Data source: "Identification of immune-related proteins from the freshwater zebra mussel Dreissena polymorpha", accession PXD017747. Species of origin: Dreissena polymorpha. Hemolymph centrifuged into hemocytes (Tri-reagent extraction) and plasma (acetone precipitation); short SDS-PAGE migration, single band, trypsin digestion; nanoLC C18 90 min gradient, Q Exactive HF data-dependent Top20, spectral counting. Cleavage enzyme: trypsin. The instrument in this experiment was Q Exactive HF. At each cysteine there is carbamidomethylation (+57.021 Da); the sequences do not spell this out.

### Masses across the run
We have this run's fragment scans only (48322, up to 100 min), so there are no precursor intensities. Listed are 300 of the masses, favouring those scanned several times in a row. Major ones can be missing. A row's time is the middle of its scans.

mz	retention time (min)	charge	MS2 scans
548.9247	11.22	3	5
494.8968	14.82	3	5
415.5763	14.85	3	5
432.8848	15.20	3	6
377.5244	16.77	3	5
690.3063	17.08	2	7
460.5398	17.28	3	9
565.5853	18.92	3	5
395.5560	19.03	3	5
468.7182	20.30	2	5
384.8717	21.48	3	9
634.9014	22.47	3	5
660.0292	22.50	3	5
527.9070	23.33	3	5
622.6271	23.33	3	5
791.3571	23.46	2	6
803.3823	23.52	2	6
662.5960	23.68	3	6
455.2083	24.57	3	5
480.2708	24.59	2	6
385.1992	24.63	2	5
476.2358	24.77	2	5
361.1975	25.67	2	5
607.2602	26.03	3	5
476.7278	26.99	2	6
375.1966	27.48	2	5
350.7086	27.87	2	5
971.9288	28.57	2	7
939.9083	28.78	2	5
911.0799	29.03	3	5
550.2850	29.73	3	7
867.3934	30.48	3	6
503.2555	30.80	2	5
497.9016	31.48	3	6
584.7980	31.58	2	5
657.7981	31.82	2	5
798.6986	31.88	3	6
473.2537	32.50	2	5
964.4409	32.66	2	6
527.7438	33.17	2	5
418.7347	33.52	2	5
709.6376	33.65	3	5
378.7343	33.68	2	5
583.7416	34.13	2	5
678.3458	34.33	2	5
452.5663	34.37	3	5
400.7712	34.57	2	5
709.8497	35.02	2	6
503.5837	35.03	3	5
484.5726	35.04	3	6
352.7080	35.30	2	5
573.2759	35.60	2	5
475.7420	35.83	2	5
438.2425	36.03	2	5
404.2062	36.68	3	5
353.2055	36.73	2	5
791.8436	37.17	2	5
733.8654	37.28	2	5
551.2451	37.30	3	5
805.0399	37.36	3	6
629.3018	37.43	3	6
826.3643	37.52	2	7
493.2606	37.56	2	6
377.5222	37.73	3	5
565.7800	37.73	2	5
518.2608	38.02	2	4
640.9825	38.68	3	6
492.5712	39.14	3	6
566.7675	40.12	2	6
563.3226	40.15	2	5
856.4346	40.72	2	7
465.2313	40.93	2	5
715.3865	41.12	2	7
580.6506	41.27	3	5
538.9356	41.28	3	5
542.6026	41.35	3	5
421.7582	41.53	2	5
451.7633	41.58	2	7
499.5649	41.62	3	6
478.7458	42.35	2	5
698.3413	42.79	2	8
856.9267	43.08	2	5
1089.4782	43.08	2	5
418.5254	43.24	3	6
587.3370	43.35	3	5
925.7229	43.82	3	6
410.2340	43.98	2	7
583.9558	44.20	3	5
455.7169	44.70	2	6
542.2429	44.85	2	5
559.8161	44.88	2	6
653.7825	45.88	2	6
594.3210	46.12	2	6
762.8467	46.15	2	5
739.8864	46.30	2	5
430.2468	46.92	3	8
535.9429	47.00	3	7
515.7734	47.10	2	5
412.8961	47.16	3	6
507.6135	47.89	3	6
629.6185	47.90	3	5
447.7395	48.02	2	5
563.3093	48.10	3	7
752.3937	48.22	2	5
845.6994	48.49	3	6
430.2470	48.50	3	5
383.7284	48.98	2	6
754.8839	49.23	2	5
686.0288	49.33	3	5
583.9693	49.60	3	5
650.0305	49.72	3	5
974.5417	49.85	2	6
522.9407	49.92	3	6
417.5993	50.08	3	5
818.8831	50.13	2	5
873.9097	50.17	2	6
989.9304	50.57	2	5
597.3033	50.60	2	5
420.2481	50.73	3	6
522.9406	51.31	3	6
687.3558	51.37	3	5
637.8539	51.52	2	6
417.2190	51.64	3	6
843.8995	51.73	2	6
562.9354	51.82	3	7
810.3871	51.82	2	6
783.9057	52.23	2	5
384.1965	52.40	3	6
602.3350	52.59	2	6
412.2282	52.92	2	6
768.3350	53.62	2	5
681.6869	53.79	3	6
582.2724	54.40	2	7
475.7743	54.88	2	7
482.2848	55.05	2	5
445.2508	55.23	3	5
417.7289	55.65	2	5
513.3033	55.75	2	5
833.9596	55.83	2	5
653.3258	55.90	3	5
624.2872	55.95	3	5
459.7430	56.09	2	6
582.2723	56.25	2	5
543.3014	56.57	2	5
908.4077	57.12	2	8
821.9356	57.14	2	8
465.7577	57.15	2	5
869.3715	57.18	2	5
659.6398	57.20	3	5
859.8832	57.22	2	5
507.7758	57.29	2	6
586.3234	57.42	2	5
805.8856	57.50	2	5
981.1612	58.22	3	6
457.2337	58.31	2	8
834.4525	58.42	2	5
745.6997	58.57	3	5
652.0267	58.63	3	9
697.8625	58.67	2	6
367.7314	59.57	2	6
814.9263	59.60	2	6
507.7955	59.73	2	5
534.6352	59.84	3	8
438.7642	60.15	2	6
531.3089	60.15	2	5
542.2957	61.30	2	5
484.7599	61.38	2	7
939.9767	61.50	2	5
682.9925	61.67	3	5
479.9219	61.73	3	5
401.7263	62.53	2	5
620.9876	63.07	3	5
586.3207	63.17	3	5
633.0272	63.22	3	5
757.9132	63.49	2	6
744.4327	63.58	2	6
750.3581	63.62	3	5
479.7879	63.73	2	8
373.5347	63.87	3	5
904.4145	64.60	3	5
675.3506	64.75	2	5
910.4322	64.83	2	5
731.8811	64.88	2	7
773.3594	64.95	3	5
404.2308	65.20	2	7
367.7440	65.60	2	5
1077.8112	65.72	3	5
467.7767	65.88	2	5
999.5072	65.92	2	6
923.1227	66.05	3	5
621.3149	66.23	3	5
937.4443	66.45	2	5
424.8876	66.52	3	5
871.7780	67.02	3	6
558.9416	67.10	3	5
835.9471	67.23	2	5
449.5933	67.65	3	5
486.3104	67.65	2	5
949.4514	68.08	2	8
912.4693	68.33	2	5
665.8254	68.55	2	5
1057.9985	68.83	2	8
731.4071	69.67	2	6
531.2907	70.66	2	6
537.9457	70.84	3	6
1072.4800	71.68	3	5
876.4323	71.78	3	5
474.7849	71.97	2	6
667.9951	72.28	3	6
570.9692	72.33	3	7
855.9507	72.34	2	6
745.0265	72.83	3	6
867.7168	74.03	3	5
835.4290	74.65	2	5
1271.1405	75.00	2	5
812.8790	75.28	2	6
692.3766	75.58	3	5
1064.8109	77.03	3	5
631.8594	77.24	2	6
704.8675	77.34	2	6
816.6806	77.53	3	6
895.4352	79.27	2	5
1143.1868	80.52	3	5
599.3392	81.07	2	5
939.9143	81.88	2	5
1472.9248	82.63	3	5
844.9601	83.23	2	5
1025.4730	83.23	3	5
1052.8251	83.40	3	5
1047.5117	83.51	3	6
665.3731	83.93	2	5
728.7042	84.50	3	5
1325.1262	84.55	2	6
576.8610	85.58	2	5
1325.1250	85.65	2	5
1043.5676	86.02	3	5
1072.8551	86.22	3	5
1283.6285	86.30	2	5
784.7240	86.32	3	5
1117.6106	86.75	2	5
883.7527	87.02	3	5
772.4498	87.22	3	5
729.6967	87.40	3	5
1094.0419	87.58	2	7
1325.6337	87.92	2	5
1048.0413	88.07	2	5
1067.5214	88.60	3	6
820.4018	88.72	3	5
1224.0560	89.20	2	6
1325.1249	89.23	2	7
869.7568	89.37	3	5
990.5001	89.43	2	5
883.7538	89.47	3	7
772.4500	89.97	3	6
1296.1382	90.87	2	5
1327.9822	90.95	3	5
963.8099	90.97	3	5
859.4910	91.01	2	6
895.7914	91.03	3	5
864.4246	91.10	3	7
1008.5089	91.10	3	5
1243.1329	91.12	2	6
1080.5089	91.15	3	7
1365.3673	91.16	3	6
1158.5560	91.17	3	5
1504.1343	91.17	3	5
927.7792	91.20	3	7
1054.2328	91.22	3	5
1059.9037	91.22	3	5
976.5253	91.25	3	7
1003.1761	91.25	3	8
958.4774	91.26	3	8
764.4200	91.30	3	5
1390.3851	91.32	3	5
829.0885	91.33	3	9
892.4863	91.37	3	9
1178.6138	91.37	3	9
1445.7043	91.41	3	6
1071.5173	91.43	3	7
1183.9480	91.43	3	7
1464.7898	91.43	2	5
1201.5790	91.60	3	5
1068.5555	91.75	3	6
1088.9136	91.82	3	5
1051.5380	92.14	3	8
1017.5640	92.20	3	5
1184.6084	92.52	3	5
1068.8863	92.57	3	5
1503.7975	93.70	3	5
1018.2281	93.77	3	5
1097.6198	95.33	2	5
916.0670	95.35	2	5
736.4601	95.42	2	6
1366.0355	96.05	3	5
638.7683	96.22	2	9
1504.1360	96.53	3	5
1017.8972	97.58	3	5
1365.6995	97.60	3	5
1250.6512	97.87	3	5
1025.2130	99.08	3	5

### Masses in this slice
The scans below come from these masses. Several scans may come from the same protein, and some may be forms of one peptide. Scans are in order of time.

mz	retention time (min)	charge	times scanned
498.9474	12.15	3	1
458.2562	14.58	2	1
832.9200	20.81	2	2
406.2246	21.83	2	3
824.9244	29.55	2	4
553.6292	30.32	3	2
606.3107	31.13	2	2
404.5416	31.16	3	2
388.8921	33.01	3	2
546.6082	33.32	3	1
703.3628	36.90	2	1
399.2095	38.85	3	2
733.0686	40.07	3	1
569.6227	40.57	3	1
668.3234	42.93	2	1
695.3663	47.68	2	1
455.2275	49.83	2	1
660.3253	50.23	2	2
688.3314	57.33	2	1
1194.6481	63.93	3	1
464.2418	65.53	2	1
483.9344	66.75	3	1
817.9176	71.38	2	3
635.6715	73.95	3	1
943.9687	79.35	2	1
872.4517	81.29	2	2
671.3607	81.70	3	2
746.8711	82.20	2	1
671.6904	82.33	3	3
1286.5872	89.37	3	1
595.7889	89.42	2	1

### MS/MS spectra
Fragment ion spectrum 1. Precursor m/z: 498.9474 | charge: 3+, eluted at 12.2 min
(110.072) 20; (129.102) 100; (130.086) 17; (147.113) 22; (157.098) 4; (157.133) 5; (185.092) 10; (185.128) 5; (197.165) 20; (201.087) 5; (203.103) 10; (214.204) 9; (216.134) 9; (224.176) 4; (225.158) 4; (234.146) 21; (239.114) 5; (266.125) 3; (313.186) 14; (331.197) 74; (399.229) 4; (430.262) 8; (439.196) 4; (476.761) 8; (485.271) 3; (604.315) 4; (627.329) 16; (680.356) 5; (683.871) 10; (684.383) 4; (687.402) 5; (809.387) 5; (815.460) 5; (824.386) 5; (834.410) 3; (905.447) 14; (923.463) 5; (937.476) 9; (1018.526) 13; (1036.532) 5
Marked peaks: none made
Peptide matches: not identified

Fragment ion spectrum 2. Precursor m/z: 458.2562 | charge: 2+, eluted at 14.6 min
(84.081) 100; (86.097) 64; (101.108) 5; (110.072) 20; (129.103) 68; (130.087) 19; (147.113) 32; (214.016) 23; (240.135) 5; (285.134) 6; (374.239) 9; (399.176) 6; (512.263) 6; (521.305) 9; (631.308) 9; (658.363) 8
Marked peaks: [(84.081, "immonium K-NH3"), (86.097, "immonium L/I"), (101.108, "a1"), (110.072, "immonium H"), (129.103, "y1-H2O"), (130.087, "y1-NH3"), (147.113, "y1"), (240.135, "b2-H2O"), (285.134, "int HF"), (374.239, "y3"), (399.176, "int HFN"), (512.263, "int HFNI"), (521.305, "y4"), (658.363, "y5")]
Peptide matches:
- KEHFNIK (confidence 90%)
Source protein: a variant or close relative of Uncharacterized protein (DPMN_187041, A0A9D4I8P9)

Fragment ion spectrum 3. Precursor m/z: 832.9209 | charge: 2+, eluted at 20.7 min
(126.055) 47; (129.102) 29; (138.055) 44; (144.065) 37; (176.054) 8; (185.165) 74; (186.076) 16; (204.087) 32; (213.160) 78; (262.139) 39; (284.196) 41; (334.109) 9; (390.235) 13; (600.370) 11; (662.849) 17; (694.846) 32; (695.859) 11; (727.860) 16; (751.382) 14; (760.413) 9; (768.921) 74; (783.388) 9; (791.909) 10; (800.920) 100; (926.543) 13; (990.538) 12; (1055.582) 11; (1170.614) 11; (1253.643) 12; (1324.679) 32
Marked peaks: [(129.102, "y1-H2O"), (185.165, "a2"), (213.160, "b2"), (262.139, "y2"), (284.196, "b3"), (334.109, "int AM[+15.9949]D"), (390.235, "y3"), (600.370, "y5"), (751.382, "y13-CH4SO^2+"), (783.388, "y13^2+"), (800.920, "precursor-CH4SO^2+"), (926.543, "y8-CH4SO"), (990.538, "y8"), (1055.582, "y9-CH4SO"), (1170.614, "y10-CH4SO")]
Peptide matches:
- VLAM[+15.9949]DESM[+15.9949]RPIKDK (confidence 99%)
Source protein: Uncharacterized protein (DPMN_187041, A0A9D4I8P9)

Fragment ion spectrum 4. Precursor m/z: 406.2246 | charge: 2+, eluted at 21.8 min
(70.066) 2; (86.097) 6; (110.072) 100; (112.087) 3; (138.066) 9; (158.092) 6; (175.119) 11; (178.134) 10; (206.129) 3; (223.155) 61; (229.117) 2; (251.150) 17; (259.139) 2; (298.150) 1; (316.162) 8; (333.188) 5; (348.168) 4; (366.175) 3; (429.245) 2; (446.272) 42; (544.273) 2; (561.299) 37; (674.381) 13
Marked peaks: [(86.097, "immonium L/I"), (110.072, "immonium H"), (112.087, "immonium R-NH3"), (158.092, "y1-NH3"), (175.119, "y1"), (223.155, "a2"), (229.117, "int ID"), (251.150, "b2"), (259.139, "y2-NH3"), (316.162, "y3-NH3"), (333.188, "y3"), (348.168, "b3-H2O"), (366.175, "b3"), (429.245, "y4-NH3"), (446.272, "y4"), (544.273, "y5-NH3"), (561.299, "y5"), (674.381, "y6")]
Peptide matches:
- HIDIGTR (confidence 99%)
Source protein: MIB/HERC2 domain-containing protein (DPMN_077952, A0A9D3YQA5)

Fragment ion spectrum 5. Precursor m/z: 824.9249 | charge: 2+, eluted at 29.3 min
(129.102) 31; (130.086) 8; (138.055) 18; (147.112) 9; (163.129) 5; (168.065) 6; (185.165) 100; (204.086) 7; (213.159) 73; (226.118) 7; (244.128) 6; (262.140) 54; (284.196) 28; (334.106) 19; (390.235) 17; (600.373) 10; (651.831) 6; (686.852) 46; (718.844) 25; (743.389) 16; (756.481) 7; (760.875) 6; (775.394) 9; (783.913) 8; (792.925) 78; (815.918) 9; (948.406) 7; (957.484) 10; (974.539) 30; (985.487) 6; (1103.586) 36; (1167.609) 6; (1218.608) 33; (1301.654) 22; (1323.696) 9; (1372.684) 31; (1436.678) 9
Compared with scan 3, this peptide measures about 15.99 Da lighter. The peaks in common include that scan's b2, b3, y2, y3 and y5. Shifted by that mass, divided by the ion's charge: scan 3's y8 to 974.539, y13^2+ to 775.394.
Marked peaks: [(129.102, "y1-H2O"), (130.086, "y1-NH3"), (147.112, "y1"), (185.165, "a2"), (213.159, "b2"), (244.128, "y2-H2O"), (262.140, "y2"), (284.196, "b3"), (334.106, "int AM[+15.9949]D"), (390.235, "y3"), (600.373, "y5"), (686.852, "y12-CH4SO^2+"), (718.844, "y12^2+"), (743.389, "y13-CH4SO^2+"), (756.481, "y6"), (775.394, "y13^2+"), (792.925, "precursor-CH4SO^2+"), (815.918, "precursor-H2O^2+"), (974.539, "y8"), (1103.586, "y9"), (1218.608, "y10"), (1301.654, "y11-CH4SO"), (1372.684, "y12-CH4SO"), (1436.678, "y12")]
Peptide matches:
- VLAM[+15.9949]DESMRPIKDK (confidence 99%)
Source protein: Uncharacterized protein (DPMN_187041, A0A9D4I8P9)

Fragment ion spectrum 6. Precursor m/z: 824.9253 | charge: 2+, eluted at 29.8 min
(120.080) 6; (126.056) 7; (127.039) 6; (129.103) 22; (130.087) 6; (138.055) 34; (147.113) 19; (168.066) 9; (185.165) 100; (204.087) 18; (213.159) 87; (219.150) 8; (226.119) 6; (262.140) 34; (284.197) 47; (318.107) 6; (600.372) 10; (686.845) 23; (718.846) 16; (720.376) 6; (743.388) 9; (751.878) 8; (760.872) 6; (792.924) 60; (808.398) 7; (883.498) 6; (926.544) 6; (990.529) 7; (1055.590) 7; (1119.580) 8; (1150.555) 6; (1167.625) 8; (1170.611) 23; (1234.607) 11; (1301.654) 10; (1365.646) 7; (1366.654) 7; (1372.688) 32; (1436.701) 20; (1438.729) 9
Same precursor as scan 5 and at about the same time. A modification may sit on another residue here, which would move the fragments between the two sites. Shared peaks include scan 5's b2, b3, y1, y2, y5, y12 and y12^2+.
Marked peaks: [(129.103, "y1-H2O"), (130.087, "y1-NH3"), (147.113, "y1"), (185.165, "a2"), (213.159, "b2"), (262.140, "y2"), (284.197, "b3"), (600.372, "y5"), (686.845, "y12-CH4SO^2+"), (718.846, "y12^2+"), (751.878, "b13^2+"), (792.924, "precursor-CH4SO^2+"), (926.544, "y8-CH4SO"), (990.529, "y8"), (1055.590, "y9-CH4SO"), (1119.580, "y9"), (1170.611, "y10-CH4SO"), (1234.607, "y10"), (1301.654, "y11-CH4SO"), (1365.646, "y11"), (1366.654, "y11 isotope"), (1372.688, "y12-CH4SO"), (1436.701, "y12"), (1438.729, "b13-CH4SO")]
Peptide matches:
- VLAMDESM[+15.9949]RPIKDK (confidence 99%)
Source protein: Uncharacterized protein (DPMN_187041, A0A9D4I8P9)

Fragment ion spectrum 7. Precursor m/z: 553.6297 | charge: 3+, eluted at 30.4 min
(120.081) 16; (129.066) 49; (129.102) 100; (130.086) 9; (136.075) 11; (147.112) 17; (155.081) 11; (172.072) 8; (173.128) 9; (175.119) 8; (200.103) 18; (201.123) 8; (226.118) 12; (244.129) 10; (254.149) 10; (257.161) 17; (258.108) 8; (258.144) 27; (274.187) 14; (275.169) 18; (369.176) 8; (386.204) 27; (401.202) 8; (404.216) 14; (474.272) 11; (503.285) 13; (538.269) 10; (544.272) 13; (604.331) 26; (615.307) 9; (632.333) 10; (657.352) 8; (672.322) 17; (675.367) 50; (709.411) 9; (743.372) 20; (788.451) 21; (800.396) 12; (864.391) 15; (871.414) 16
Marked peaks: [(129.066, "b2"), (129.102, "y1-H2O"), (130.086, "y1-NH3"), (147.112, "y1"), (173.128, "int TV-CO"), (200.103, "b3"), (201.123, "int TV"), (244.129, "int DK"), (257.161, "y2-H2O"), (258.108, "int EQ"), (258.144, "y2-NH3"), (275.169, "y2"), (386.204, "y3-H2O"), (401.202, "int ATVE"), (404.216, "y3"), (503.285, "y4"), (544.272, "b6"), (604.331, "y5"), (657.352, "y6-H2O"), (672.322, "b7"), (675.367, "y6"), (743.372, "b8"), (788.451, "y7"), (871.414, "b9")]
Peptide matches:
- GAADKTQAQIATVEQK (confidence 99%)
Source protein: C1q domain-containing protein (DPMN_185271, A0A9D4DLV8)

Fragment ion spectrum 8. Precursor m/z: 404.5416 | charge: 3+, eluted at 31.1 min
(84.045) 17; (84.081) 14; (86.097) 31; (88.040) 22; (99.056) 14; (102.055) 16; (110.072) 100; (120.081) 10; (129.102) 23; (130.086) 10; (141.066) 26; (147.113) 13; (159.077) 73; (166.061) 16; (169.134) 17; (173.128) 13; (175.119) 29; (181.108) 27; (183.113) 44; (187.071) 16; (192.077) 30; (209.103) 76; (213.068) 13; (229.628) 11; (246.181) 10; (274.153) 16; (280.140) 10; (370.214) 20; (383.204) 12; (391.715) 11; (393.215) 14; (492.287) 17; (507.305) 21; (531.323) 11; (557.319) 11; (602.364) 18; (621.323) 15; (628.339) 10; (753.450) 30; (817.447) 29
Marked peaks: [(84.045, "immonium E-H2O"), (84.081, "immonium K-NH3"), (88.040, "a1"), (102.055, "immonium E"), (110.072, "immonium H"), (129.102, "y1-H2O"), (130.086, "y1-NH3"), (147.113, "y1"), (159.077, "a2"), (187.071, "b2"), (246.181, "y2"), (280.140, "int AAH"), (393.215, "y3"), (492.287, "y4"), (621.323, "y5"), (753.450, "y7-CH4SO"), (817.447, "y7")]
Peptide matches:
- DAAHPVEVM[+15.9949]VK (confidence 99%)
Source protein: a variant or close relative of Uncharacterized protein (DPMN_187041, A0A9D4I8P9)

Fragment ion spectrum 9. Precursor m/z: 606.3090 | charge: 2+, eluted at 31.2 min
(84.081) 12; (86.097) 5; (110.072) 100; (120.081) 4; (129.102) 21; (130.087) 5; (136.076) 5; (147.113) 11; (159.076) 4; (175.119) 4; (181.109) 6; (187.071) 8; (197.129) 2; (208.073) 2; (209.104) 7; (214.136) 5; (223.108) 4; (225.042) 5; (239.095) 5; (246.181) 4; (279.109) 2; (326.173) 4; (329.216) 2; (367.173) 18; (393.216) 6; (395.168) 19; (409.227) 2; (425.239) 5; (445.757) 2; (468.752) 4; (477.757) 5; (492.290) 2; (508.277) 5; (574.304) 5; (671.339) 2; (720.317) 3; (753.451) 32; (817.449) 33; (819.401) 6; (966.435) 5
The same neutral mass as scan 8, at another charge and at about the same time. The peaks in common include that scan's b2, y1, y2, y3, y4 and y7.
Marked peaks: [(84.081, "immonium K-NH3"), (110.072, "immonium H"), (129.102, "y1-H2O"), (130.087, "y1-NH3"), (147.113, "y1"), (159.076, "a2"), (181.109, "int AH-CO"), (187.071, "b2"), (197.129, "int PV"), (209.104, "int AH"), (246.181, "y2"), (326.173, "int PVE"), (329.216, "y3-CH4SO"), (367.173, "a4"), (393.216, "y3"), (395.168, "b4"), (409.227, "y7^2+"), (425.239, "int PVEV"), (445.757, "y8-CH4SO^2+"), (468.752, "y8-H2O^2+"), (477.757, "y8^2+"), (492.290, "y4"), (671.339, "int PVEVM[+15.9949]V"), (753.451, "y7-CH4SO"), (817.449, "y7"), (819.401, "b8"), (966.435, "b9")]
Peptide matches:
- DAAHPVEVM[+15.9949]VK (confidence 99%)
Source protein: a variant or close relative of Uncharacterized protein (DPMN_187041, A0A9D4I8P9)

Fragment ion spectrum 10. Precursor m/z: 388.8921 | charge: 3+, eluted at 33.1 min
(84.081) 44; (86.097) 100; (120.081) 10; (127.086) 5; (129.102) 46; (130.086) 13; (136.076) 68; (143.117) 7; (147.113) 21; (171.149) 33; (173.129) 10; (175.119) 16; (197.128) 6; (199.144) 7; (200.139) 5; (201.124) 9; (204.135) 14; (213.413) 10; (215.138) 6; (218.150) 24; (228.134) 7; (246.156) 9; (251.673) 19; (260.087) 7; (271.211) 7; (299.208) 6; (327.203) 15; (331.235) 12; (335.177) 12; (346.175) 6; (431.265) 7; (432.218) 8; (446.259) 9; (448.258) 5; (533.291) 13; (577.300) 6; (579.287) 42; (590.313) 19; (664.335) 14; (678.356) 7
Marked peaks: [(84.081, "immonium K-NH3"), (86.097, "immonium L/I"), (129.102, "y1-H2O"), (130.086, "y1-NH3"), (136.076, "immonium Y"), (147.113, "y1"), (200.139, "y2-H2O"), (201.124, "y2-NH3"), (218.150, "y2"), (260.087, "int GSD"), (299.208, "int KAV"), (331.235, "y3"), (446.259, "y4"), (533.291, "y5"), (590.313, "y6")]
Peptide matches:
- IKAVYGSDLAK (confidence 99%)
Source protein: MIB/HERC2 domain-containing protein (DPMN_077952, A0A9D3YQA5)

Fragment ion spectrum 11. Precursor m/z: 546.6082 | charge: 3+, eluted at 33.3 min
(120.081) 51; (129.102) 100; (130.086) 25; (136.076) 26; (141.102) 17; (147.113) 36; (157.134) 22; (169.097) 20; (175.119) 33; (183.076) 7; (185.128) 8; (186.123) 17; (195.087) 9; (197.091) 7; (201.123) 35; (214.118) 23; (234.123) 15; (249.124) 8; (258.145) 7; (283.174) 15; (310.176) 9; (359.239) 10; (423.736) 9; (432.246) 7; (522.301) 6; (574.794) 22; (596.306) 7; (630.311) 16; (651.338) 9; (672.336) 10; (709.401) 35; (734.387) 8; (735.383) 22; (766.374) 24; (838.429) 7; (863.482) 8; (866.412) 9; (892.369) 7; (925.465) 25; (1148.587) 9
Marked peaks: [(120.081, "immonium F"), (129.102, "y1-H2O"), (130.086, "y1-NH3"), (136.076, "immonium Y"), (147.113, "y1"), (186.123, "a2"), (197.091, "b2-NH3"), (214.118, "b2"), (249.124, "y4-NH3^2+"), (283.174, "int PGK"), (310.176, "y2"), (574.794, "y10^2+"), (630.311, "y11-H2O^2+"), (866.412, "y7"), (1148.587, "y10")]
Peptide matches:
- VNFEPGKSQHGFYK (confidence 90%)
Source protein: a variant or close relative of Uncharacterized protein (DPMN_187041, A0A9D4I8P9)

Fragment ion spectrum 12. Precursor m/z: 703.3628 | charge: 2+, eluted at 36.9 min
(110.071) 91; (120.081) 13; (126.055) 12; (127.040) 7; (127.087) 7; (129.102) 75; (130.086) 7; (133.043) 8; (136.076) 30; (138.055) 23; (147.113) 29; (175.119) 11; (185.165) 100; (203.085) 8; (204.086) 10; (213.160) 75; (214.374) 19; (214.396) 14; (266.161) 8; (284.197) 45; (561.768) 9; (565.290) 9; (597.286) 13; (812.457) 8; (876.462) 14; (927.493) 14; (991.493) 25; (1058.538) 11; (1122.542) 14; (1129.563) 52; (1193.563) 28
Compared with scan 5, this peptide measures about 243.12 Da lighter. Recurring here: that scan's b2, b3 and y1. Moved by the same mass, divided by the ion's charge: scan 5's y12 to 1193.563 (y10 here), y12^2+ to 597.286 (y10^2+ here).
Marked peaks: [(129.102, "y1-H2O"), (130.086, "y1-NH3"), (147.113, "y1"), (185.165, "a2"), (203.085, "int AM"), (213.160, "b2"), (284.197, "b3"), (561.768, "y9^2+"), (565.290, "y10-CH4SO^2+"), (597.286, "y10^2+"), (876.462, "y7"), (927.493, "y8-CH4SO"), (991.493, "y8"), (1058.538, "y9-CH4SO"), (1129.563, "y10-CH4SO"), (1193.563, "y10")]
Peptide matches:
- VLAMDESM[+15.9949]RPIK (confidence 90%)
Source protein: Uncharacterized protein (DPMN_187041, A0A9D4I8P9)

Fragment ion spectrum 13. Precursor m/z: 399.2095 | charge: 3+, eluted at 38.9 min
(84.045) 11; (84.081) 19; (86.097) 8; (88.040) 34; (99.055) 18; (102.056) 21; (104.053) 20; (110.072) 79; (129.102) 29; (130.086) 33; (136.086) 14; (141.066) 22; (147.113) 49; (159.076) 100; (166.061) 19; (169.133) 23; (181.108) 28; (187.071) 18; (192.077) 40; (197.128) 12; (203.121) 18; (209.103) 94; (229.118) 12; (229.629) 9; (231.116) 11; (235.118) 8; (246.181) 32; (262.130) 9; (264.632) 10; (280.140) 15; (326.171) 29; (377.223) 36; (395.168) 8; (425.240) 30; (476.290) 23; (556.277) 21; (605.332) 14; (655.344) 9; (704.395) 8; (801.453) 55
Against scan 8, this peptide measures about 16.00 Da lighter. Recurring here: that scan's b2, y1 and y2. Shifted by that mass: scan 8's y3 to 377.223, y4 to 476.290, y5 to 605.332, y7 to 801.453.
Marked peaks: [(84.045, "immonium E-H2O"), (84.081, "immonium K-NH3"), (88.040, "a1"), (102.056, "immonium E"), (104.053, "immonium M"), (110.072, "immonium H"), (129.102, "y1-H2O"), (130.086, "y1-NH3"), (147.113, "y1"), (159.076, "a2"), (169.133, "int PV-CO"), (181.108, "int AH-CO"), (187.071, "b2"), (197.128, "int PV"), (203.121, "int VM-CO"), (209.103, "int AH"), (229.118, "int VE"), (231.116, "int VM"), (235.118, "int HP"), (246.181, "y2"), (280.140, "int AAH"), (326.171, "int PVE"), (377.223, "y3"), (395.168, "b4"), (425.240, "int PVEV"), (476.290, "y4"), (556.277, "int PVEVM"), (605.332, "y5"), (655.344, "int PVEVMV"), (704.395, "y6"), (801.453, "y7")]
Peptide matches:
- DAAHPVEVMVK (confidence 99%)
Source protein: a variant or close relative of Uncharacterized protein (DPMN_187041, A0A9D4I8P9)

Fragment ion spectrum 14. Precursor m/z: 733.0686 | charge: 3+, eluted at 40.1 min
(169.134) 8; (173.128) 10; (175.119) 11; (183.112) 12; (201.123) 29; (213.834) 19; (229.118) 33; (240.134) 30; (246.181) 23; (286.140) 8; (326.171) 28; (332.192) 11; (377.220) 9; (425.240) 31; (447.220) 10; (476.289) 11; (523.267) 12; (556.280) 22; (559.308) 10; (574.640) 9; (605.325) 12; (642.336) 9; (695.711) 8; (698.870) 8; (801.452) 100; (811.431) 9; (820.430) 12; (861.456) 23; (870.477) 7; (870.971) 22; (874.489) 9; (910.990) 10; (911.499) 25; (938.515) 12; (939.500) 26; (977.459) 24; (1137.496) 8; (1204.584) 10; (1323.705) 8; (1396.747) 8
Compared with scan 13, this peptide measures about 1001.58 Da heavier. Shared peaks include scan 13's y2, y3, y4 and y7. Shifted by that mass: that scan's b4 to 1396.747 (b13 here).
Marked peaks: [(173.128, "a2"), (183.112, "b2-H2O"), (201.123, "b2"), (229.118, "int VE"), (246.181, "y2"), (326.171, "int PVE"), (377.220, "y3"), (425.240, "int PVEV"), (476.289, "y4"), (556.280, "int PVEVM"), (559.308, "b5"), (698.870, "b13^2+"), (801.452, "y7"), (811.431, "y15-NH3^2+"), (861.456, "b16^2+"), (870.477, "y16^2+"), (874.489, "b8"), (910.990, "b17^2+"), (938.515, "y8"), (1323.705, "y12"), (1396.747, "b13")]
Peptide matches:
- ISEKTTTIKDAAHPVEVMVK (confidence 99%)
Source protein: a variant or close relative of Uncharacterized protein (DPMN_187041, A0A9D4I8P9)

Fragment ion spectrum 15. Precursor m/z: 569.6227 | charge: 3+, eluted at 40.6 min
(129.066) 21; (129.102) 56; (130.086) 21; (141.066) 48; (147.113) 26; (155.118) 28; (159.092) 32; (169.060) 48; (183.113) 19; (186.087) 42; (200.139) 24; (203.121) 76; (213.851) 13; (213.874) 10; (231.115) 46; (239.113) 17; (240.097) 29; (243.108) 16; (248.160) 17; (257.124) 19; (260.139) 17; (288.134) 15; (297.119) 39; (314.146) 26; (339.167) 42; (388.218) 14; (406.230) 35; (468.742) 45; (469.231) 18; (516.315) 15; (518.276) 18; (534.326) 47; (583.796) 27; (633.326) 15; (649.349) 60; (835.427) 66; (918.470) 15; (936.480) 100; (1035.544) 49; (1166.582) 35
Marked peaks: [(129.102, "y1-H2O"), (130.086, "y1-NH3"), (147.113, "y1"), (159.092, "immonium W"), (169.060, "b2-NH3"), (186.087, "b2"), (203.121, "int VM-CO"), (231.115, "int VM"), (243.108, "int NQ"), (248.160, "y2"), (257.124, "int QQ"), (260.139, "int TW-CO"), (288.134, "int TW"), (297.119, "b3-NH3"), (314.146, "b3"), (388.218, "y4-H2O"), (406.230, "y4"), (468.742, "y8^2+"), (516.315, "y5-H2O"), (518.276, "y9^2+"), (534.326, "y5"), (583.796, "y10^2+"), (633.326, "y11^2+"), (649.349, "y6"), (835.427, "y7"), (918.470, "y8-H2O"), (936.480, "y8"), (1035.544, "y9"), (1166.582, "y10")]
Peptide matches:
- ANQQVMVTWDKGTTK (confidence 99%)
Source protein: MIB/HERC2 domain-containing protein (DPMN_077952, A0A9D3YQA5)

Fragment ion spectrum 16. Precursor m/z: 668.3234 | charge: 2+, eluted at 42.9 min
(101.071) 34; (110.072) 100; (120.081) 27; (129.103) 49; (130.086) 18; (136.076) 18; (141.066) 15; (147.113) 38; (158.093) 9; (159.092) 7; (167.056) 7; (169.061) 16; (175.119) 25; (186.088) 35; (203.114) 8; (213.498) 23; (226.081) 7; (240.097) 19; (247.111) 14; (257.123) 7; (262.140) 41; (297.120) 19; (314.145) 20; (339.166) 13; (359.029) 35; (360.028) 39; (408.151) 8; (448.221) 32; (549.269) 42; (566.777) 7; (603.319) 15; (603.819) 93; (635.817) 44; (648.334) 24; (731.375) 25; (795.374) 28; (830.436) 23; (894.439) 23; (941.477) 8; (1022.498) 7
Compared with scan 15, the neutral mass is about 371.21 Da lighter. Recurring here: that scan's b2, b3 and y1. Shifted by that mass: scan 15's y10 to 795.374 (y6 here).
Marked peaks: [(101.071, "immonium Q"), (129.103, "y1-H2O"), (130.086, "y1-NH3"), (147.113, "y1"), (158.093, "a2"), (159.092, "immonium W"), (169.061, "b2-NH3"), (186.088, "b2"), (262.140, "y2"), (297.120, "b3-NH3"), (314.145, "b3"), (448.221, "y3"), (549.269, "y4"), (566.777, "y9-H2O^2+"), (648.334, "y5"), (731.375, "y6-CH4SO"), (795.374, "y6"), (830.436, "y7-CH4SO"), (894.439, "y7"), (1022.498, "y8")]
Peptide matches:
- ANQQVM[+15.9949]VTWDK (confidence 99%)
Source protein: MIB/HERC2 domain-containing protein (DPMN_077952, A0A9D3YQA5)

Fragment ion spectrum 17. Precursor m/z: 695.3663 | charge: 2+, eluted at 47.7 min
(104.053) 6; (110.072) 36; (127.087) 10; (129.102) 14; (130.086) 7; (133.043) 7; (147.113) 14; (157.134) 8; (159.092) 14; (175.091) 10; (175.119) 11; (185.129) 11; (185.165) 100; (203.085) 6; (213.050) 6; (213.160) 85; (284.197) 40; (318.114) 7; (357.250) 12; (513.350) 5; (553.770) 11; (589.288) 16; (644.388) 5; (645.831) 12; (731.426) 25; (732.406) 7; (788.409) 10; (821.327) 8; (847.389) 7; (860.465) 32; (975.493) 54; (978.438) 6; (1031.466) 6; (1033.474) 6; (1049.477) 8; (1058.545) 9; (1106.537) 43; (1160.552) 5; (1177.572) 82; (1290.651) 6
Against scan 12, the neutral mass is about 15.99 Da lighter. The peaks in common include that scan's b2, b3 and y1. Shifted by that mass, divided by the ion's charge: scan 12's y7 to 860.465, y8 to 975.493, y9^2+ to 553.770, y10 to 1177.572, y10^2+ to 589.288.
Marked peaks: [(104.053, "immonium M"), (129.102, "y1-H2O"), (130.086, "y1-NH3"), (147.113, "y1"), (157.134, "int LA-CO"), (175.091, "int AM-CO"), (185.129, "int LA"), (185.165, "a2"), (203.085, "int AM"), (213.160, "b2"), (284.197, "b3"), (318.114, "int AMD"), (357.250, "y3"), (513.350, "y4"), (553.770, "y9^2+"), (589.288, "y10^2+"), (644.388, "y5"), (645.831, "y11^2+"), (731.426, "y6"), (860.465, "y7"), (975.493, "y8"), (1033.474, "b9"), (1106.537, "y9"), (1160.552, "y10-NH3"), (1177.572, "y10"), (1290.651, "y11")]
Peptide matches:
- VLAMDESMRPIK (confidence 99%)
Source protein: Uncharacterized protein (DPMN_187041, A0A9D4I8P9)

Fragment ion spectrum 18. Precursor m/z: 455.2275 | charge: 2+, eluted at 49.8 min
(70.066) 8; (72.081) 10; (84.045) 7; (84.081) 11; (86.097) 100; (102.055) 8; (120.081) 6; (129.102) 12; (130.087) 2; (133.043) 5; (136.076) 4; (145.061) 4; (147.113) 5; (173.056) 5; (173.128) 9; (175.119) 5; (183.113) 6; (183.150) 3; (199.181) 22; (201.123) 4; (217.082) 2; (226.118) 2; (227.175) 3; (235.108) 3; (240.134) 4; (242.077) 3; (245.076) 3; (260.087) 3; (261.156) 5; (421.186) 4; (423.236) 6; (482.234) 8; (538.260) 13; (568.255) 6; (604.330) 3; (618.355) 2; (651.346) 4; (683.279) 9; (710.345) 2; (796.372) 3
Marked peaks: [(84.081, "immonium K-NH3"), (86.097, "immonium L/I"), (120.081, "immonium F"), (129.102, "y1-H2O"), (130.087, "y1-NH3"), (133.043, "immonium C(cam)"), (147.113, "y1"), (199.181, "a2"), (227.175, "b2"), (261.156, "y2"), (421.186, "y3"), (568.255, "y4"), (683.279, "y5"), (796.372, "y6")]
Peptide matches:
- LLDFCNK (confidence 95%)
Source protein: NADP-dependent oxidoreductase domain-containing protein (DPMN_014309, A0A9D4S3C2)
Apparently also in the isolation window: DGSLDTFR (2+), giving b2 173.056, y1 175.119, b3 260.087, y3 423.236, y4 538.260, y5 651.346

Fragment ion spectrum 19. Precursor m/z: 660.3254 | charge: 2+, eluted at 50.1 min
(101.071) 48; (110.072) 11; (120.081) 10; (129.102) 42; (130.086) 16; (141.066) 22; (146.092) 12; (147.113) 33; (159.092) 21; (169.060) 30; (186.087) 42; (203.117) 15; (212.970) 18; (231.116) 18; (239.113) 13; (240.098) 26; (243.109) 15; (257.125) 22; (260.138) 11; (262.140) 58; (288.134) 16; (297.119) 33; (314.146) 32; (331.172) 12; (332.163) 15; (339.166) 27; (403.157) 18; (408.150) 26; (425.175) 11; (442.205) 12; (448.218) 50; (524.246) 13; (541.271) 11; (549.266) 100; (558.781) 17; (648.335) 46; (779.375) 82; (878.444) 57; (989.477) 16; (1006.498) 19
Compared with scan 16, the neutral mass is about 16.00 Da lighter. Recurring here: scan 16's b2, b3, y1, y2, y3, y4 and y5. Shifted by that mass: that scan's y6 to 779.375, y7 to 878.444, y8 to 1006.498.
Marked peaks: [(101.071, "immonium Q"), (129.102, "y1-H2O"), (130.086, "y1-NH3"), (147.113, "y1"), (159.092, "immonium W"), (169.060, "b2-NH3"), (186.087, "b2"), (231.116, "int VM"), (243.109, "int NQ"), (257.125, "int QQ"), (260.138, "int TW-CO"), (262.140, "y2"), (288.134, "int TW"), (297.119, "b3-NH3"), (314.146, "b3"), (332.163, "int MVT"), (425.175, "b4-NH3"), (442.205, "b4"), (448.218, "y3"), (524.246, "b5-NH3"), (541.271, "b5"), (549.266, "y4"), (558.781, "y9-H2O^2+"), (648.335, "y5"), (779.375, "y6"), (878.444, "y7"), (989.477, "y8-NH3"), (1006.498, "y8")]
Peptide matches:
- ANQQVMVTWDK (confidence 99%)
Source protein: MIB/HERC2 domain-containing protein (DPMN_077952, A0A9D3YQA5)

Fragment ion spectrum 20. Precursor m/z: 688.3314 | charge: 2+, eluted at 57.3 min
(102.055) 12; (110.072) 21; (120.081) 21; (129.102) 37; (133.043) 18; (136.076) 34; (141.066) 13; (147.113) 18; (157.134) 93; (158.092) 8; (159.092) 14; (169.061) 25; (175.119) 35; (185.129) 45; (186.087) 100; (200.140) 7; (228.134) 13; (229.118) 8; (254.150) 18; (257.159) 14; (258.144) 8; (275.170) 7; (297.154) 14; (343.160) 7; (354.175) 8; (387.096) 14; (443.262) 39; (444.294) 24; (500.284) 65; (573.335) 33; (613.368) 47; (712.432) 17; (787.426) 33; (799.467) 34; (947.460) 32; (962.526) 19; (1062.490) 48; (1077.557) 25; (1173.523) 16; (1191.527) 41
Marked peaks: [(102.055, "immonium E"), (133.043, "immonium C(cam)"), (157.134, "a2"), (158.092, "y1-NH3"), (175.119, "y1"), (185.129, "b2"), (257.159, "y2-NH3"), (444.294, "y4"), (573.335, "y5"), (787.426, "y7"), (947.460, "y8"), (1062.490, "y9"), (1173.523, "y10-H2O"), (1191.527, "y10")]
Peptide matches:
- ALEDCVDEGLVR (confidence 99%)
Source protein: NADP-dependent oxidoreductase domain-containing protein (DPMN_014309, A0A9D4S3C2)

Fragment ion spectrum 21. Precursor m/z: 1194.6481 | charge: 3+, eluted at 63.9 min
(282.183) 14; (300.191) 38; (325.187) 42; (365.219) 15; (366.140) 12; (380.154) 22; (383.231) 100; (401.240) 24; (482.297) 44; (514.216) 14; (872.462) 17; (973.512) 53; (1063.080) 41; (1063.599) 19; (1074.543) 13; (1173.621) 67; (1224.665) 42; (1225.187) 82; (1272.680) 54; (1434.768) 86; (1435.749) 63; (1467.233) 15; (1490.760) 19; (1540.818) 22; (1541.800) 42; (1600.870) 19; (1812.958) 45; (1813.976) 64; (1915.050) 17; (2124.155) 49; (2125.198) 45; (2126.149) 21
Marked peaks: none made
Peptide matches: no confident match

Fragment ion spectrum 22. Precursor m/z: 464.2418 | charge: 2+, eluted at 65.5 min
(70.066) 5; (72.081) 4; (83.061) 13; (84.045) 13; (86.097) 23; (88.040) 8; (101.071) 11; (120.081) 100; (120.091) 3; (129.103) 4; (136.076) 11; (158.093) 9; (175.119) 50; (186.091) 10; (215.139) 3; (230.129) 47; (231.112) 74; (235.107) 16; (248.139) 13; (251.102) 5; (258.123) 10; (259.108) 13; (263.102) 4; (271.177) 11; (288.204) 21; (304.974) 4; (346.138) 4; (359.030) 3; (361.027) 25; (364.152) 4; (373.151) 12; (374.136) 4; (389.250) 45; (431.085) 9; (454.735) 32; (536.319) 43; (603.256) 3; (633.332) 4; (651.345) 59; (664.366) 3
Marked peaks: [(84.045, "immonium Q-NH3"), (86.097, "immonium L/I"), (88.040, "immonium D"), (101.071, "a1"), (120.081, "immonium F"), (158.093, "y1-NH3"), (175.119, "y1"), (215.139, "int TL"), (235.107, "int FD-CO"), (248.139, "a2"), (258.123, "b2-H2O"), (259.108, "b2-NH3"), (263.102, "int FD"), (271.177, "y2-NH3"), (288.204, "y2"), (346.138, "int DFT-H2O"), (364.152, "int DFT"), (373.151, "b3-H2O"), (374.136, "b3-NH3"), (389.250, "y3"), (454.735, "precursor-H2O^2+"), (536.319, "y4"), (633.332, "y5-H2O"), (651.345, "y5")]
Peptide matches:
- QFDFTLR with an M+1 precursor (confidence 99%)
Source protein: NADP-dependent oxidoreductase domain-containing protein (DPMN_014309, A0A9D4S3C2)

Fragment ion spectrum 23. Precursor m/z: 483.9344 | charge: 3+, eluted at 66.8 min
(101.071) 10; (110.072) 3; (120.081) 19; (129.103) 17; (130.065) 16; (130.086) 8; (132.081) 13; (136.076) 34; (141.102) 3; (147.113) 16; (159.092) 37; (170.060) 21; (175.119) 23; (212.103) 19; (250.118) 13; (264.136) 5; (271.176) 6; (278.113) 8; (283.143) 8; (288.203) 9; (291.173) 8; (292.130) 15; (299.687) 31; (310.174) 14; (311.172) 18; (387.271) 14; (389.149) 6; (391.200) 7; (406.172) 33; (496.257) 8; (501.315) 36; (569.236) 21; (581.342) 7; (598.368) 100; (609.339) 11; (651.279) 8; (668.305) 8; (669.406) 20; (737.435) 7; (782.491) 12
Marked peaks: [(101.071, "immonium Q"), (136.076, "immonium Y"), (175.119, "y1"), (212.103, "int PN"), (250.118, "a2"), (264.136, "int YQ-CO"), (271.176, "y2-NH3"), (278.113, "b2"), (283.143, "int APN"), (288.203, "y2"), (291.173, "y5-NH3^2+"), (292.130, "int YQ"), (299.687, "y5^2+"), (311.172, "int PNV"), (387.271, "y3"), (389.149, "b3-NH3"), (391.200, "int QYV"), (406.172, "b3"), (501.315, "y4"), (569.236, "b4"), (581.342, "y5-NH3"), (598.368, "y5"), (651.279, "b5-NH3"), (668.305, "b5"), (669.406, "y6"), (782.491, "y7")]
Peptide matches:
- NYQYVLAPNVIR (confidence 99%)
Source protein: Uncharacterized protein (DPMN_187041, A0A9D4I8P9)

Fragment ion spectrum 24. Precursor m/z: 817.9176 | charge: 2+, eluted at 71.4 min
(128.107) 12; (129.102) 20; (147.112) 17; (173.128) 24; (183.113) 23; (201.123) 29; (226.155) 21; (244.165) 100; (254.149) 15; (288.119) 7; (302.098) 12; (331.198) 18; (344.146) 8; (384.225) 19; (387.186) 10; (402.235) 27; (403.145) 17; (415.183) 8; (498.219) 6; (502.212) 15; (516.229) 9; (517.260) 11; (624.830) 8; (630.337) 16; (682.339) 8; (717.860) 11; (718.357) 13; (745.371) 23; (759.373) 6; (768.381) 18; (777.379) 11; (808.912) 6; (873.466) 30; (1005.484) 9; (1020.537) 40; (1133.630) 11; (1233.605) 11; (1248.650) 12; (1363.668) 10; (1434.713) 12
Marked peaks: [(129.102, "y1-H2O"), (147.112, "y1"), (173.128, "a2"), (183.113, "b2-H2O"), (201.123, "b2"), (226.155, "y2-H2O"), (244.165, "y2"), (254.149, "b3-H2O"), (288.119, "int TAD"), (302.098, "int ADD"), (331.198, "y3"), (344.146, "int DDL"), (384.225, "y4-H2O"), (387.186, "b4"), (402.235, "y4"), (403.145, "int TADD"), (415.183, "int ADDL"), (502.212, "b5"), (517.260, "y5"), (624.830, "y11^2+"), (630.337, "y6"), (682.339, "y12^2+"), (717.860, "y13^2+"), (718.357, "y13^2+ isotope"), (745.371, "y7"), (759.373, "y14-H2O^2+"), (768.381, "y14^2+"), (808.912, "precursor-H2O^2+"), (873.466, "y8"), (1005.484, "b9"), (1020.537, "y9"), (1133.630, "y10"), (1233.605, "b11"), (1248.650, "y11"), (1363.668, "y12"), (1434.713, "y13")]
Peptide matches:
- VTADDLFKDIDASPK (confidence 99%)
Source protein: Uncharacterized protein (DPMN_187041, A0A9D4I8P9)

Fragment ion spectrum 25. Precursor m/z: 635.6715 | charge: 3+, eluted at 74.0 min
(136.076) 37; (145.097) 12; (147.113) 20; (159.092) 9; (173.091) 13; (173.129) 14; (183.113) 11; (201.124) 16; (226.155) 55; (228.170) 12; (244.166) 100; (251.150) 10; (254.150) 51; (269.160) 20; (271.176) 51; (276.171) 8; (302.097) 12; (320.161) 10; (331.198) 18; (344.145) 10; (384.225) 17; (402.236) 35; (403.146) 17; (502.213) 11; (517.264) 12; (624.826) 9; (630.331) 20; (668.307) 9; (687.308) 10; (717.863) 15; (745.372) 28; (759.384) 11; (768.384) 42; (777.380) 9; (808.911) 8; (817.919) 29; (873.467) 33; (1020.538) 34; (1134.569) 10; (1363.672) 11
Relative to scan 24, this peptide measures about 270.17 Da heavier. Shared peaks include scan 24's y5, y7, y8, y9, y11^2+, y12, y13^2+ and y14^2+.
Marked peaks: [(145.097, "int TA-CO"), (147.113, "y1"), (173.091, "int TA"), (173.129, "int VT-CO"), (183.113, "int VT-H2O"), (201.124, "int VT"), (226.155, "y2-H2O"), (244.166, "y2"), (254.150, "b2-NH3"), (271.176, "b2"), (276.171, "int FK"), (302.097, "int ADD"), (331.198, "y3"), (344.145, "int DDL"), (384.225, "y4-H2O"), (402.236, "y4"), (403.146, "int TADD"), (517.264, "y5"), (624.826, "y11^2+"), (717.863, "y13^2+"), (745.372, "y7"), (759.384, "y14-H2O^2+"), (768.384, "y14^2+"), (808.911, "y15-H2O^2+"), (817.919, "y15^2+"), (873.467, "y8"), (1020.538, "y9"), (1363.672, "y12")]
Peptide matches:
- VK[+43.0058]VTADDLFKDIDASPK (confidence 90%)
Source protein: Uncharacterized protein (DPMN_187041, A0A9D4I8P9)

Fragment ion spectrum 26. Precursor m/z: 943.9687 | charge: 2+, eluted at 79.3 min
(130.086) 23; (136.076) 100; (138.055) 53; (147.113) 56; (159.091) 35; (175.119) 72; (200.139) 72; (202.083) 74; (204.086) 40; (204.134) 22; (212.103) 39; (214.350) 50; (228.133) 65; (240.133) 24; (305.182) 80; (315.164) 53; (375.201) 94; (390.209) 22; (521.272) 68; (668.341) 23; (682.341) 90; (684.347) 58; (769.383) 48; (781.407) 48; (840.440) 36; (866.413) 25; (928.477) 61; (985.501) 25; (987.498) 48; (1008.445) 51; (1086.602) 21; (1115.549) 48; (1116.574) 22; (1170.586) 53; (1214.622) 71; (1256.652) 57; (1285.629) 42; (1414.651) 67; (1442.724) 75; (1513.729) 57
Marked peaks: [(130.086, "y1-NH3"), (147.113, "y1"), (375.201, "int VQF"), (521.272, "y4"), (668.341, "y5"), (769.383, "y6"), (987.498, "y8"), (1115.549, "y9"), (1214.622, "y10"), (1442.724, "y12")]
Peptide matches:
- GSTQADIVQFATFTCIK (confidence 99%)
Source protein: Sphingomyelin phosphodiesterase (DPMN_009325, A0A9D4RXY7)

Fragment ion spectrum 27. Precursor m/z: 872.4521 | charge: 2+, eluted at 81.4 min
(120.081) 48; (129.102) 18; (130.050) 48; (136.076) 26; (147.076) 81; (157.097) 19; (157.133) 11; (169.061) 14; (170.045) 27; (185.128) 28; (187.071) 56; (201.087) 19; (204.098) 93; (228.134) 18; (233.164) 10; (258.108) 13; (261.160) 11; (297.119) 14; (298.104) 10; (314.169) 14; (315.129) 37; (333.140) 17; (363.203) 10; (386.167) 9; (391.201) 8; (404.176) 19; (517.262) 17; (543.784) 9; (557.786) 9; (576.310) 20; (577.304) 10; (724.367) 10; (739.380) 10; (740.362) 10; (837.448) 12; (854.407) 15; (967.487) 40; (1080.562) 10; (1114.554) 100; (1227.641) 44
Marked peaks: [(120.081, "immonium F"), (129.102, "a2"), (130.050, "y1-NH3"), (136.076, "immonium Y"), (147.076, "y1"), (157.097, "b2"), (157.133, "int LA-CO"), (185.128, "int LA"), (187.071, "y2-NH3"), (201.087, "int AE"), (204.098, "y2"), (228.134, "b3"), (233.164, "int LF-CO"), (258.108, "int AEG"), (261.160, "int LF"), (314.169, "int LAE"), (315.129, "y3-H2O"), (333.140, "y3"), (363.203, "a4"), (386.167, "y4-H2O"), (391.201, "b4"), (404.176, "y4"), (517.262, "y5"), (557.786, "b10^2+"), (576.310, "b6"), (739.380, "b7"), (854.407, "b8"), (967.487, "b9"), (1114.554, "b10"), (1227.641, "b11")]
Peptide matches:
- VGAYGKYDLFILAEGQ (confidence 99%)
Source protein: MIB/HERC2 domain-containing protein (DPMN_077952, A0A9D3YQA5)

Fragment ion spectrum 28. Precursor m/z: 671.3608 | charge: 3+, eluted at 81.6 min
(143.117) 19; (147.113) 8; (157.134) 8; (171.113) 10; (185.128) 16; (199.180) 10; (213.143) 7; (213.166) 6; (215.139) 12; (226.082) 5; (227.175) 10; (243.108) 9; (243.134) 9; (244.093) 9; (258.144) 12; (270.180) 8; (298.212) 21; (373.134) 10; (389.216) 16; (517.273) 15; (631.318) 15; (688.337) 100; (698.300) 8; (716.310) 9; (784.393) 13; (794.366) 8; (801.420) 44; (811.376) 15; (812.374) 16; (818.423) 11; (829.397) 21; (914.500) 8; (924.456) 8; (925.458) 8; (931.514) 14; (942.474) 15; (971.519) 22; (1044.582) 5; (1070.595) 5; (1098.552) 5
Marked peaks: [(143.117, "int GI-CO"), (147.113, "y1"), (171.113, "int GI"), (199.180, "int LL-CO"), (215.139, "a2"), (226.082, "int EN-H2O"), (227.175, "int LL"), (243.108, "int NQ"), (243.134, "b2"), (244.093, "int EN"), (258.144, "y2-NH3"), (270.180, "int LVG"), (373.134, "int ENE"), (389.216, "y3"), (517.273, "y5"), (631.318, "y6"), (688.337, "y7"), (698.300, "b6-H2O"), (716.310, "b6"), (784.393, "y8-NH3"), (801.420, "y8"), (811.376, "b7-H2O"), (812.374, "b7-NH3"), (829.397, "b7"), (914.500, "y9"), (924.456, "b8-H2O"), (925.458, "b8-NH3"), (942.474, "b8"), (971.519, "y10"), (1070.595, "y11"), (1098.552, "b10")]
Peptide matches:
- LENEETLLVGILGNGANQK (confidence 99%)
Source protein: Uncharacterized protein (DPMN_187041, A0A9D4I8P9)

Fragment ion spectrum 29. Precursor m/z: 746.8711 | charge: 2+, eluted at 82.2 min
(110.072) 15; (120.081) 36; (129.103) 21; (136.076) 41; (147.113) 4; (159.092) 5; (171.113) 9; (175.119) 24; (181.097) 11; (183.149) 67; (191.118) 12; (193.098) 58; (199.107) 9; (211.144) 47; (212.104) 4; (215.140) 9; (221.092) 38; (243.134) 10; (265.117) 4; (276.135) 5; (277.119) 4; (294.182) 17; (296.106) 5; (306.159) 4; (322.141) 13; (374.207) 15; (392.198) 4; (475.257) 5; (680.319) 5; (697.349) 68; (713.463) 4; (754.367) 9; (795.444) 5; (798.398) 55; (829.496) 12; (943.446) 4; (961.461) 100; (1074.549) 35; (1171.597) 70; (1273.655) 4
Marked peaks: [(120.081, "immonium F"), (136.076, "immonium Y"), (171.113, "int TP-CO"), (175.119, "y1"), (181.097, "int TP-H2O"), (183.149, "int PL-CO"), (193.098, "a2"), (199.107, "int TP"), (211.144, "int PL"), (221.092, "b2"), (265.117, "int YT"), (306.159, "y2"), (322.141, "b3"), (374.207, "int PLY"), (392.198, "int PFF"), (475.257, "int YTPL"), (680.319, "y5-NH3"), (697.349, "y5"), (798.398, "y6"), (943.446, "y7-H2O"), (961.461, "y7"), (1074.549, "y8"), (1171.597, "y9")]
Peptide matches:
- GYTPLYTPFFMR (confidence 99%)
Source protein: serine--tRNA ligase (DPMN_004336, A0A9D4MSH3)

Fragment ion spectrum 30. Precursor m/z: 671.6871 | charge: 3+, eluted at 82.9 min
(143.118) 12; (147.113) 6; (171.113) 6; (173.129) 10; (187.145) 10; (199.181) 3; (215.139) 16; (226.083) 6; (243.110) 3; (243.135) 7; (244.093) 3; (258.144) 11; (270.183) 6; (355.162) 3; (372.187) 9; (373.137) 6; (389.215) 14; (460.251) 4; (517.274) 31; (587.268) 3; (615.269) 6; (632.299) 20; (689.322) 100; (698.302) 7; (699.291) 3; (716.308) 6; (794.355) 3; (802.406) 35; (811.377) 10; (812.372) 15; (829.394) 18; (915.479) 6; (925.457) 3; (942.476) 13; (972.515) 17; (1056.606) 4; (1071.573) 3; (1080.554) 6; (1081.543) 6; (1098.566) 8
Against scan 28, the neutral mass is about 0.98 Da heavier. Shared peaks include that scan's b2, b6, b7, b8, b10, y1, y3 and y5. Shifted by that mass: scan 28's y6 to 632.299, y7 to 689.322, y8 to 802.406, y9 to 915.479, y10 to 972.515.
Marked peaks: [(143.118, "int GI-CO"), (147.113, "y1"), (171.113, "int GI"), (215.139, "a2"), (226.083, "int EN-H2O"), (243.110, "int NQ"), (243.135, "b2"), (244.093, "int EN"), (258.144, "y2-NH3"), (270.183, "int LVG"), (372.187, "y3-NH3"), (373.137, "int ENE"), (389.215, "y3"), (460.251, "y4"), (517.274, "y5"), (587.268, "a5"), (615.269, "b5"), (632.299, "y6"), (689.322, "y7"), (698.302, "b6-H2O"), (699.291, "b6-NH3"), (716.308, "b6"), (802.406, "y8"), (811.377, "b7-H2O"), (812.372, "b7-NH3"), (829.394, "b7"), (915.479, "y9"), (925.457, "b8-NH3"), (942.476, "b8"), (972.515, "y10"), (1071.573, "y11"), (1080.554, "b10-H2O"), (1081.543, "b10-NH3"), (1098.566, "b10")]
Peptide matches:
- LENEETLLVGILGN[+0.9840]GANQK (confidence 99%)
Source protein: Uncharacterized protein (DPMN_187041, A0A9D4I8P9)

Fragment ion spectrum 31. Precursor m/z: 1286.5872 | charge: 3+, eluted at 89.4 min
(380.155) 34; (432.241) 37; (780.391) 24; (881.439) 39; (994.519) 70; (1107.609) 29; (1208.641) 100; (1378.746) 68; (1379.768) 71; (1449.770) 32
Marked peaks: [(432.241, "y4"), (780.391, "y7"), (881.439, "y8"), (994.519, "y9"), (1107.609, "y10"), (1208.641, "y11"), (1378.746, "y13"), (1449.770, "y14")]
Peptide matches:
- EMEAHDLGCGAGGGTNSEEIFMNAGLTILTNAYVDAK with an M+1 precursor (confidence 50%)
- EMEAHDLGCGAGGGTN[+0.9840]SEEIFMNAGLTILTNAYVDAK (confidence 5%)
A deamidated peptide is hard to tell from a heavier isotope of the unmodified one.
Source protein: a variant or close relative of Uncharacterized protein (DPMN_187041, A0A9D4I8P9), if the peptide is right

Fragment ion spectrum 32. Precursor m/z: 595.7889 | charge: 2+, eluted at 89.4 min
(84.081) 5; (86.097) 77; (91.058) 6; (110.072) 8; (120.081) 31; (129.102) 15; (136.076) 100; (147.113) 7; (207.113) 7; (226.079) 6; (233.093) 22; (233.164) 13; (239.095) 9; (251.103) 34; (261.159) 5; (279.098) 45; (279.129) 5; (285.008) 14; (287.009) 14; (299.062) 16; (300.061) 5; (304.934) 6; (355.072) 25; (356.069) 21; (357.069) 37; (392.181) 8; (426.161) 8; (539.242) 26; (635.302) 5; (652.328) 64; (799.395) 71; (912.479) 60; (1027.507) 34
Marked peaks: [(86.097, "immonium L/I"), (120.081, "immonium F"), (136.076, "immonium Y"), (233.164, "int LF-CO"), (251.103, "a2"), (261.159, "int LF"), (279.098, "b2"), (392.181, "b3"), (426.161, "y4"), (635.302, "y6-NH3"), (652.328, "b5"), (799.395, "y7"), (912.479, "y8"), (1027.507, "y9")]
Peptide matches:
- YDLFILAEGQ plus a sodium ion in place of a proton (+21.982 Da), site not determined (confidence 90%)
Source protein: MIB/HERC2 domain-containing protein (DPMN_077952, A0A9D3YQA5)

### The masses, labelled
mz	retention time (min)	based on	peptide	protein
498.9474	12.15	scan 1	unassigned	-
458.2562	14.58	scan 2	KEHFNIK	a variant or close relative of Uncharacterized protein (A0A9D4I8P9)
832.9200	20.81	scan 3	VLAM[+15.9949]DESM[+15.9949]RPIKDK	Uncharacterized protein (A0A9D4I8P9)
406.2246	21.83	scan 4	HIDIGTR	MIB/HERC2 domain-containing protein (A0A9D3YQA5)
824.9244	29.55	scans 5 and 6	VLAM[+15.9949]DESMRPIKDK	Uncharacterized protein (A0A9D4I8P9)
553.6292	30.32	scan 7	GAADKTQAQIATVEQK	C1q domain-containing protein (A0A9D4DLV8)
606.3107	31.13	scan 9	DAAHPVEVM[+15.9949]VK	a variant or close relative of Uncharacterized protein (A0A9D4I8P9)
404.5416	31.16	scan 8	DAAHPVEVM[+15.9949]VK	a variant or close relative of Uncharacterized protein (A0A9D4I8P9)
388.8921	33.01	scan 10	IKAVYGSDLAK	MIB/HERC2 domain-containing protein (A0A9D3YQA5)
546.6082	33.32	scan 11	VNFEPGKSQHGFYK	a variant or close relative of Uncharacterized protein (A0A9D4I8P9)
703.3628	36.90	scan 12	VLAMDESM[+15.9949]RPIK	Uncharacterized protein (A0A9D4I8P9)
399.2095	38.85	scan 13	DAAHPVEVMVK	a variant or close relative of Uncharacterized protein (A0A9D4I8P9)
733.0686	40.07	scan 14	ISEKTTTIKDAAHPVEVMVK	a variant or close relative of Uncharacterized protein (A0A9D4I8P9)
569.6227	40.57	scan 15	ANQQVMVTWDKGTTK	MIB/HERC2 domain-containing protein (A0A9D3YQA5)
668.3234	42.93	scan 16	ANQQVM[+15.9949]VTWDK	MIB/HERC2 domain-containing protein (A0A9D3YQA5)
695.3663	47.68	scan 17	VLAMDESMRPIK	Uncharacterized protein (A0A9D4I8P9)
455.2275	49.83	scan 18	LLDFCNK	NADP-dependent oxidoreductase domain-containing protein (A0A9D4S3C2)
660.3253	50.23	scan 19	ANQQVMVTWDK	MIB/HERC2 domain-containing protein (A0A9D3YQA5)
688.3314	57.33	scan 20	ALEDCVDEGLVR	NADP-dependent oxidoreductase domain-containing protein (A0A9D4S3C2)
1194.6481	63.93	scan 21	unassigned	-
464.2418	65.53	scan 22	QFDFTLR with an M+1 precursor	NADP-dependent oxidoreductase domain-containing protein (A0A9D4S3C2)
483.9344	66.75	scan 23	NYQYVLAPNVIR	Uncharacterized protein (A0A9D4I8P9)
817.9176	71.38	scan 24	VTADDLFKDIDASPK	Uncharacterized protein (A0A9D4I8P9)
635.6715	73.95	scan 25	VK[+43.0058]VTADDLFKDIDASPK	Uncharacterized protein (A0A9D4I8P9)
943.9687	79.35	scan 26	GSTQADIVQFATFTCIK	Sphingomyelin phosphodiesterase (A0A9D4RXY7)
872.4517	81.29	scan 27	VGAYGKYDLFILAEGQ	MIB/HERC2 domain-containing protein (A0A9D3YQA5)
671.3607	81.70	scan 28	LENEETLLVGILGNGANQK	Uncharacterized protein (A0A9D4I8P9)
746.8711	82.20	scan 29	GYTPLYTPFFMR	serine--tRNA ligase (A0A9D4MSH3)
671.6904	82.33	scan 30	LENEETLLVGILGN[+0.9840]GANQK	Uncharacterized protein (A0A9D4I8P9)
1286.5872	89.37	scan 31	EMEAHDLGCGAGGGTNSEEIFMNAGLTILTNAYVDAK with an M+1 precursor (uncertain)	a variant or close relative of Uncharacterized protein (A0A9D4I8P9), if the peptide is right
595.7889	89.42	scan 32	YDLFILAEGQ with a sodium ion in place of a proton (+21.982 Da); the site is not settled	MIB/HERC2 domain-containing protein (A0A9D3YQA5)

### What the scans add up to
- Scans 2, 3, 5, 6, 8, 9, 11, 12, 13, 14, 17, 23, 24, 25, 28 and 30: 10 peptides of Uncharacterized protein (DPMN_187041, A0A9D4I8P9) or of its close relatives. Scan 31 may belong here too.
- Scans 4, 10, 15, 16, 19, 27 and 32: 6 peptides of MIB/HERC2 domain-containing protein (DPMN_077952, A0A9D3YQA5). These scans cover residues 302-319, 348-362 and 368-383 of its 383 residues.
- Scans 18, 20 and 22: 3 peptides of NADP-dependent oxidoreductase domain-containing protein (DPMN_014309, A0A9D4S3C2). These scans cover residues 4-10, 148-159 and 198-204 of its 322 residues.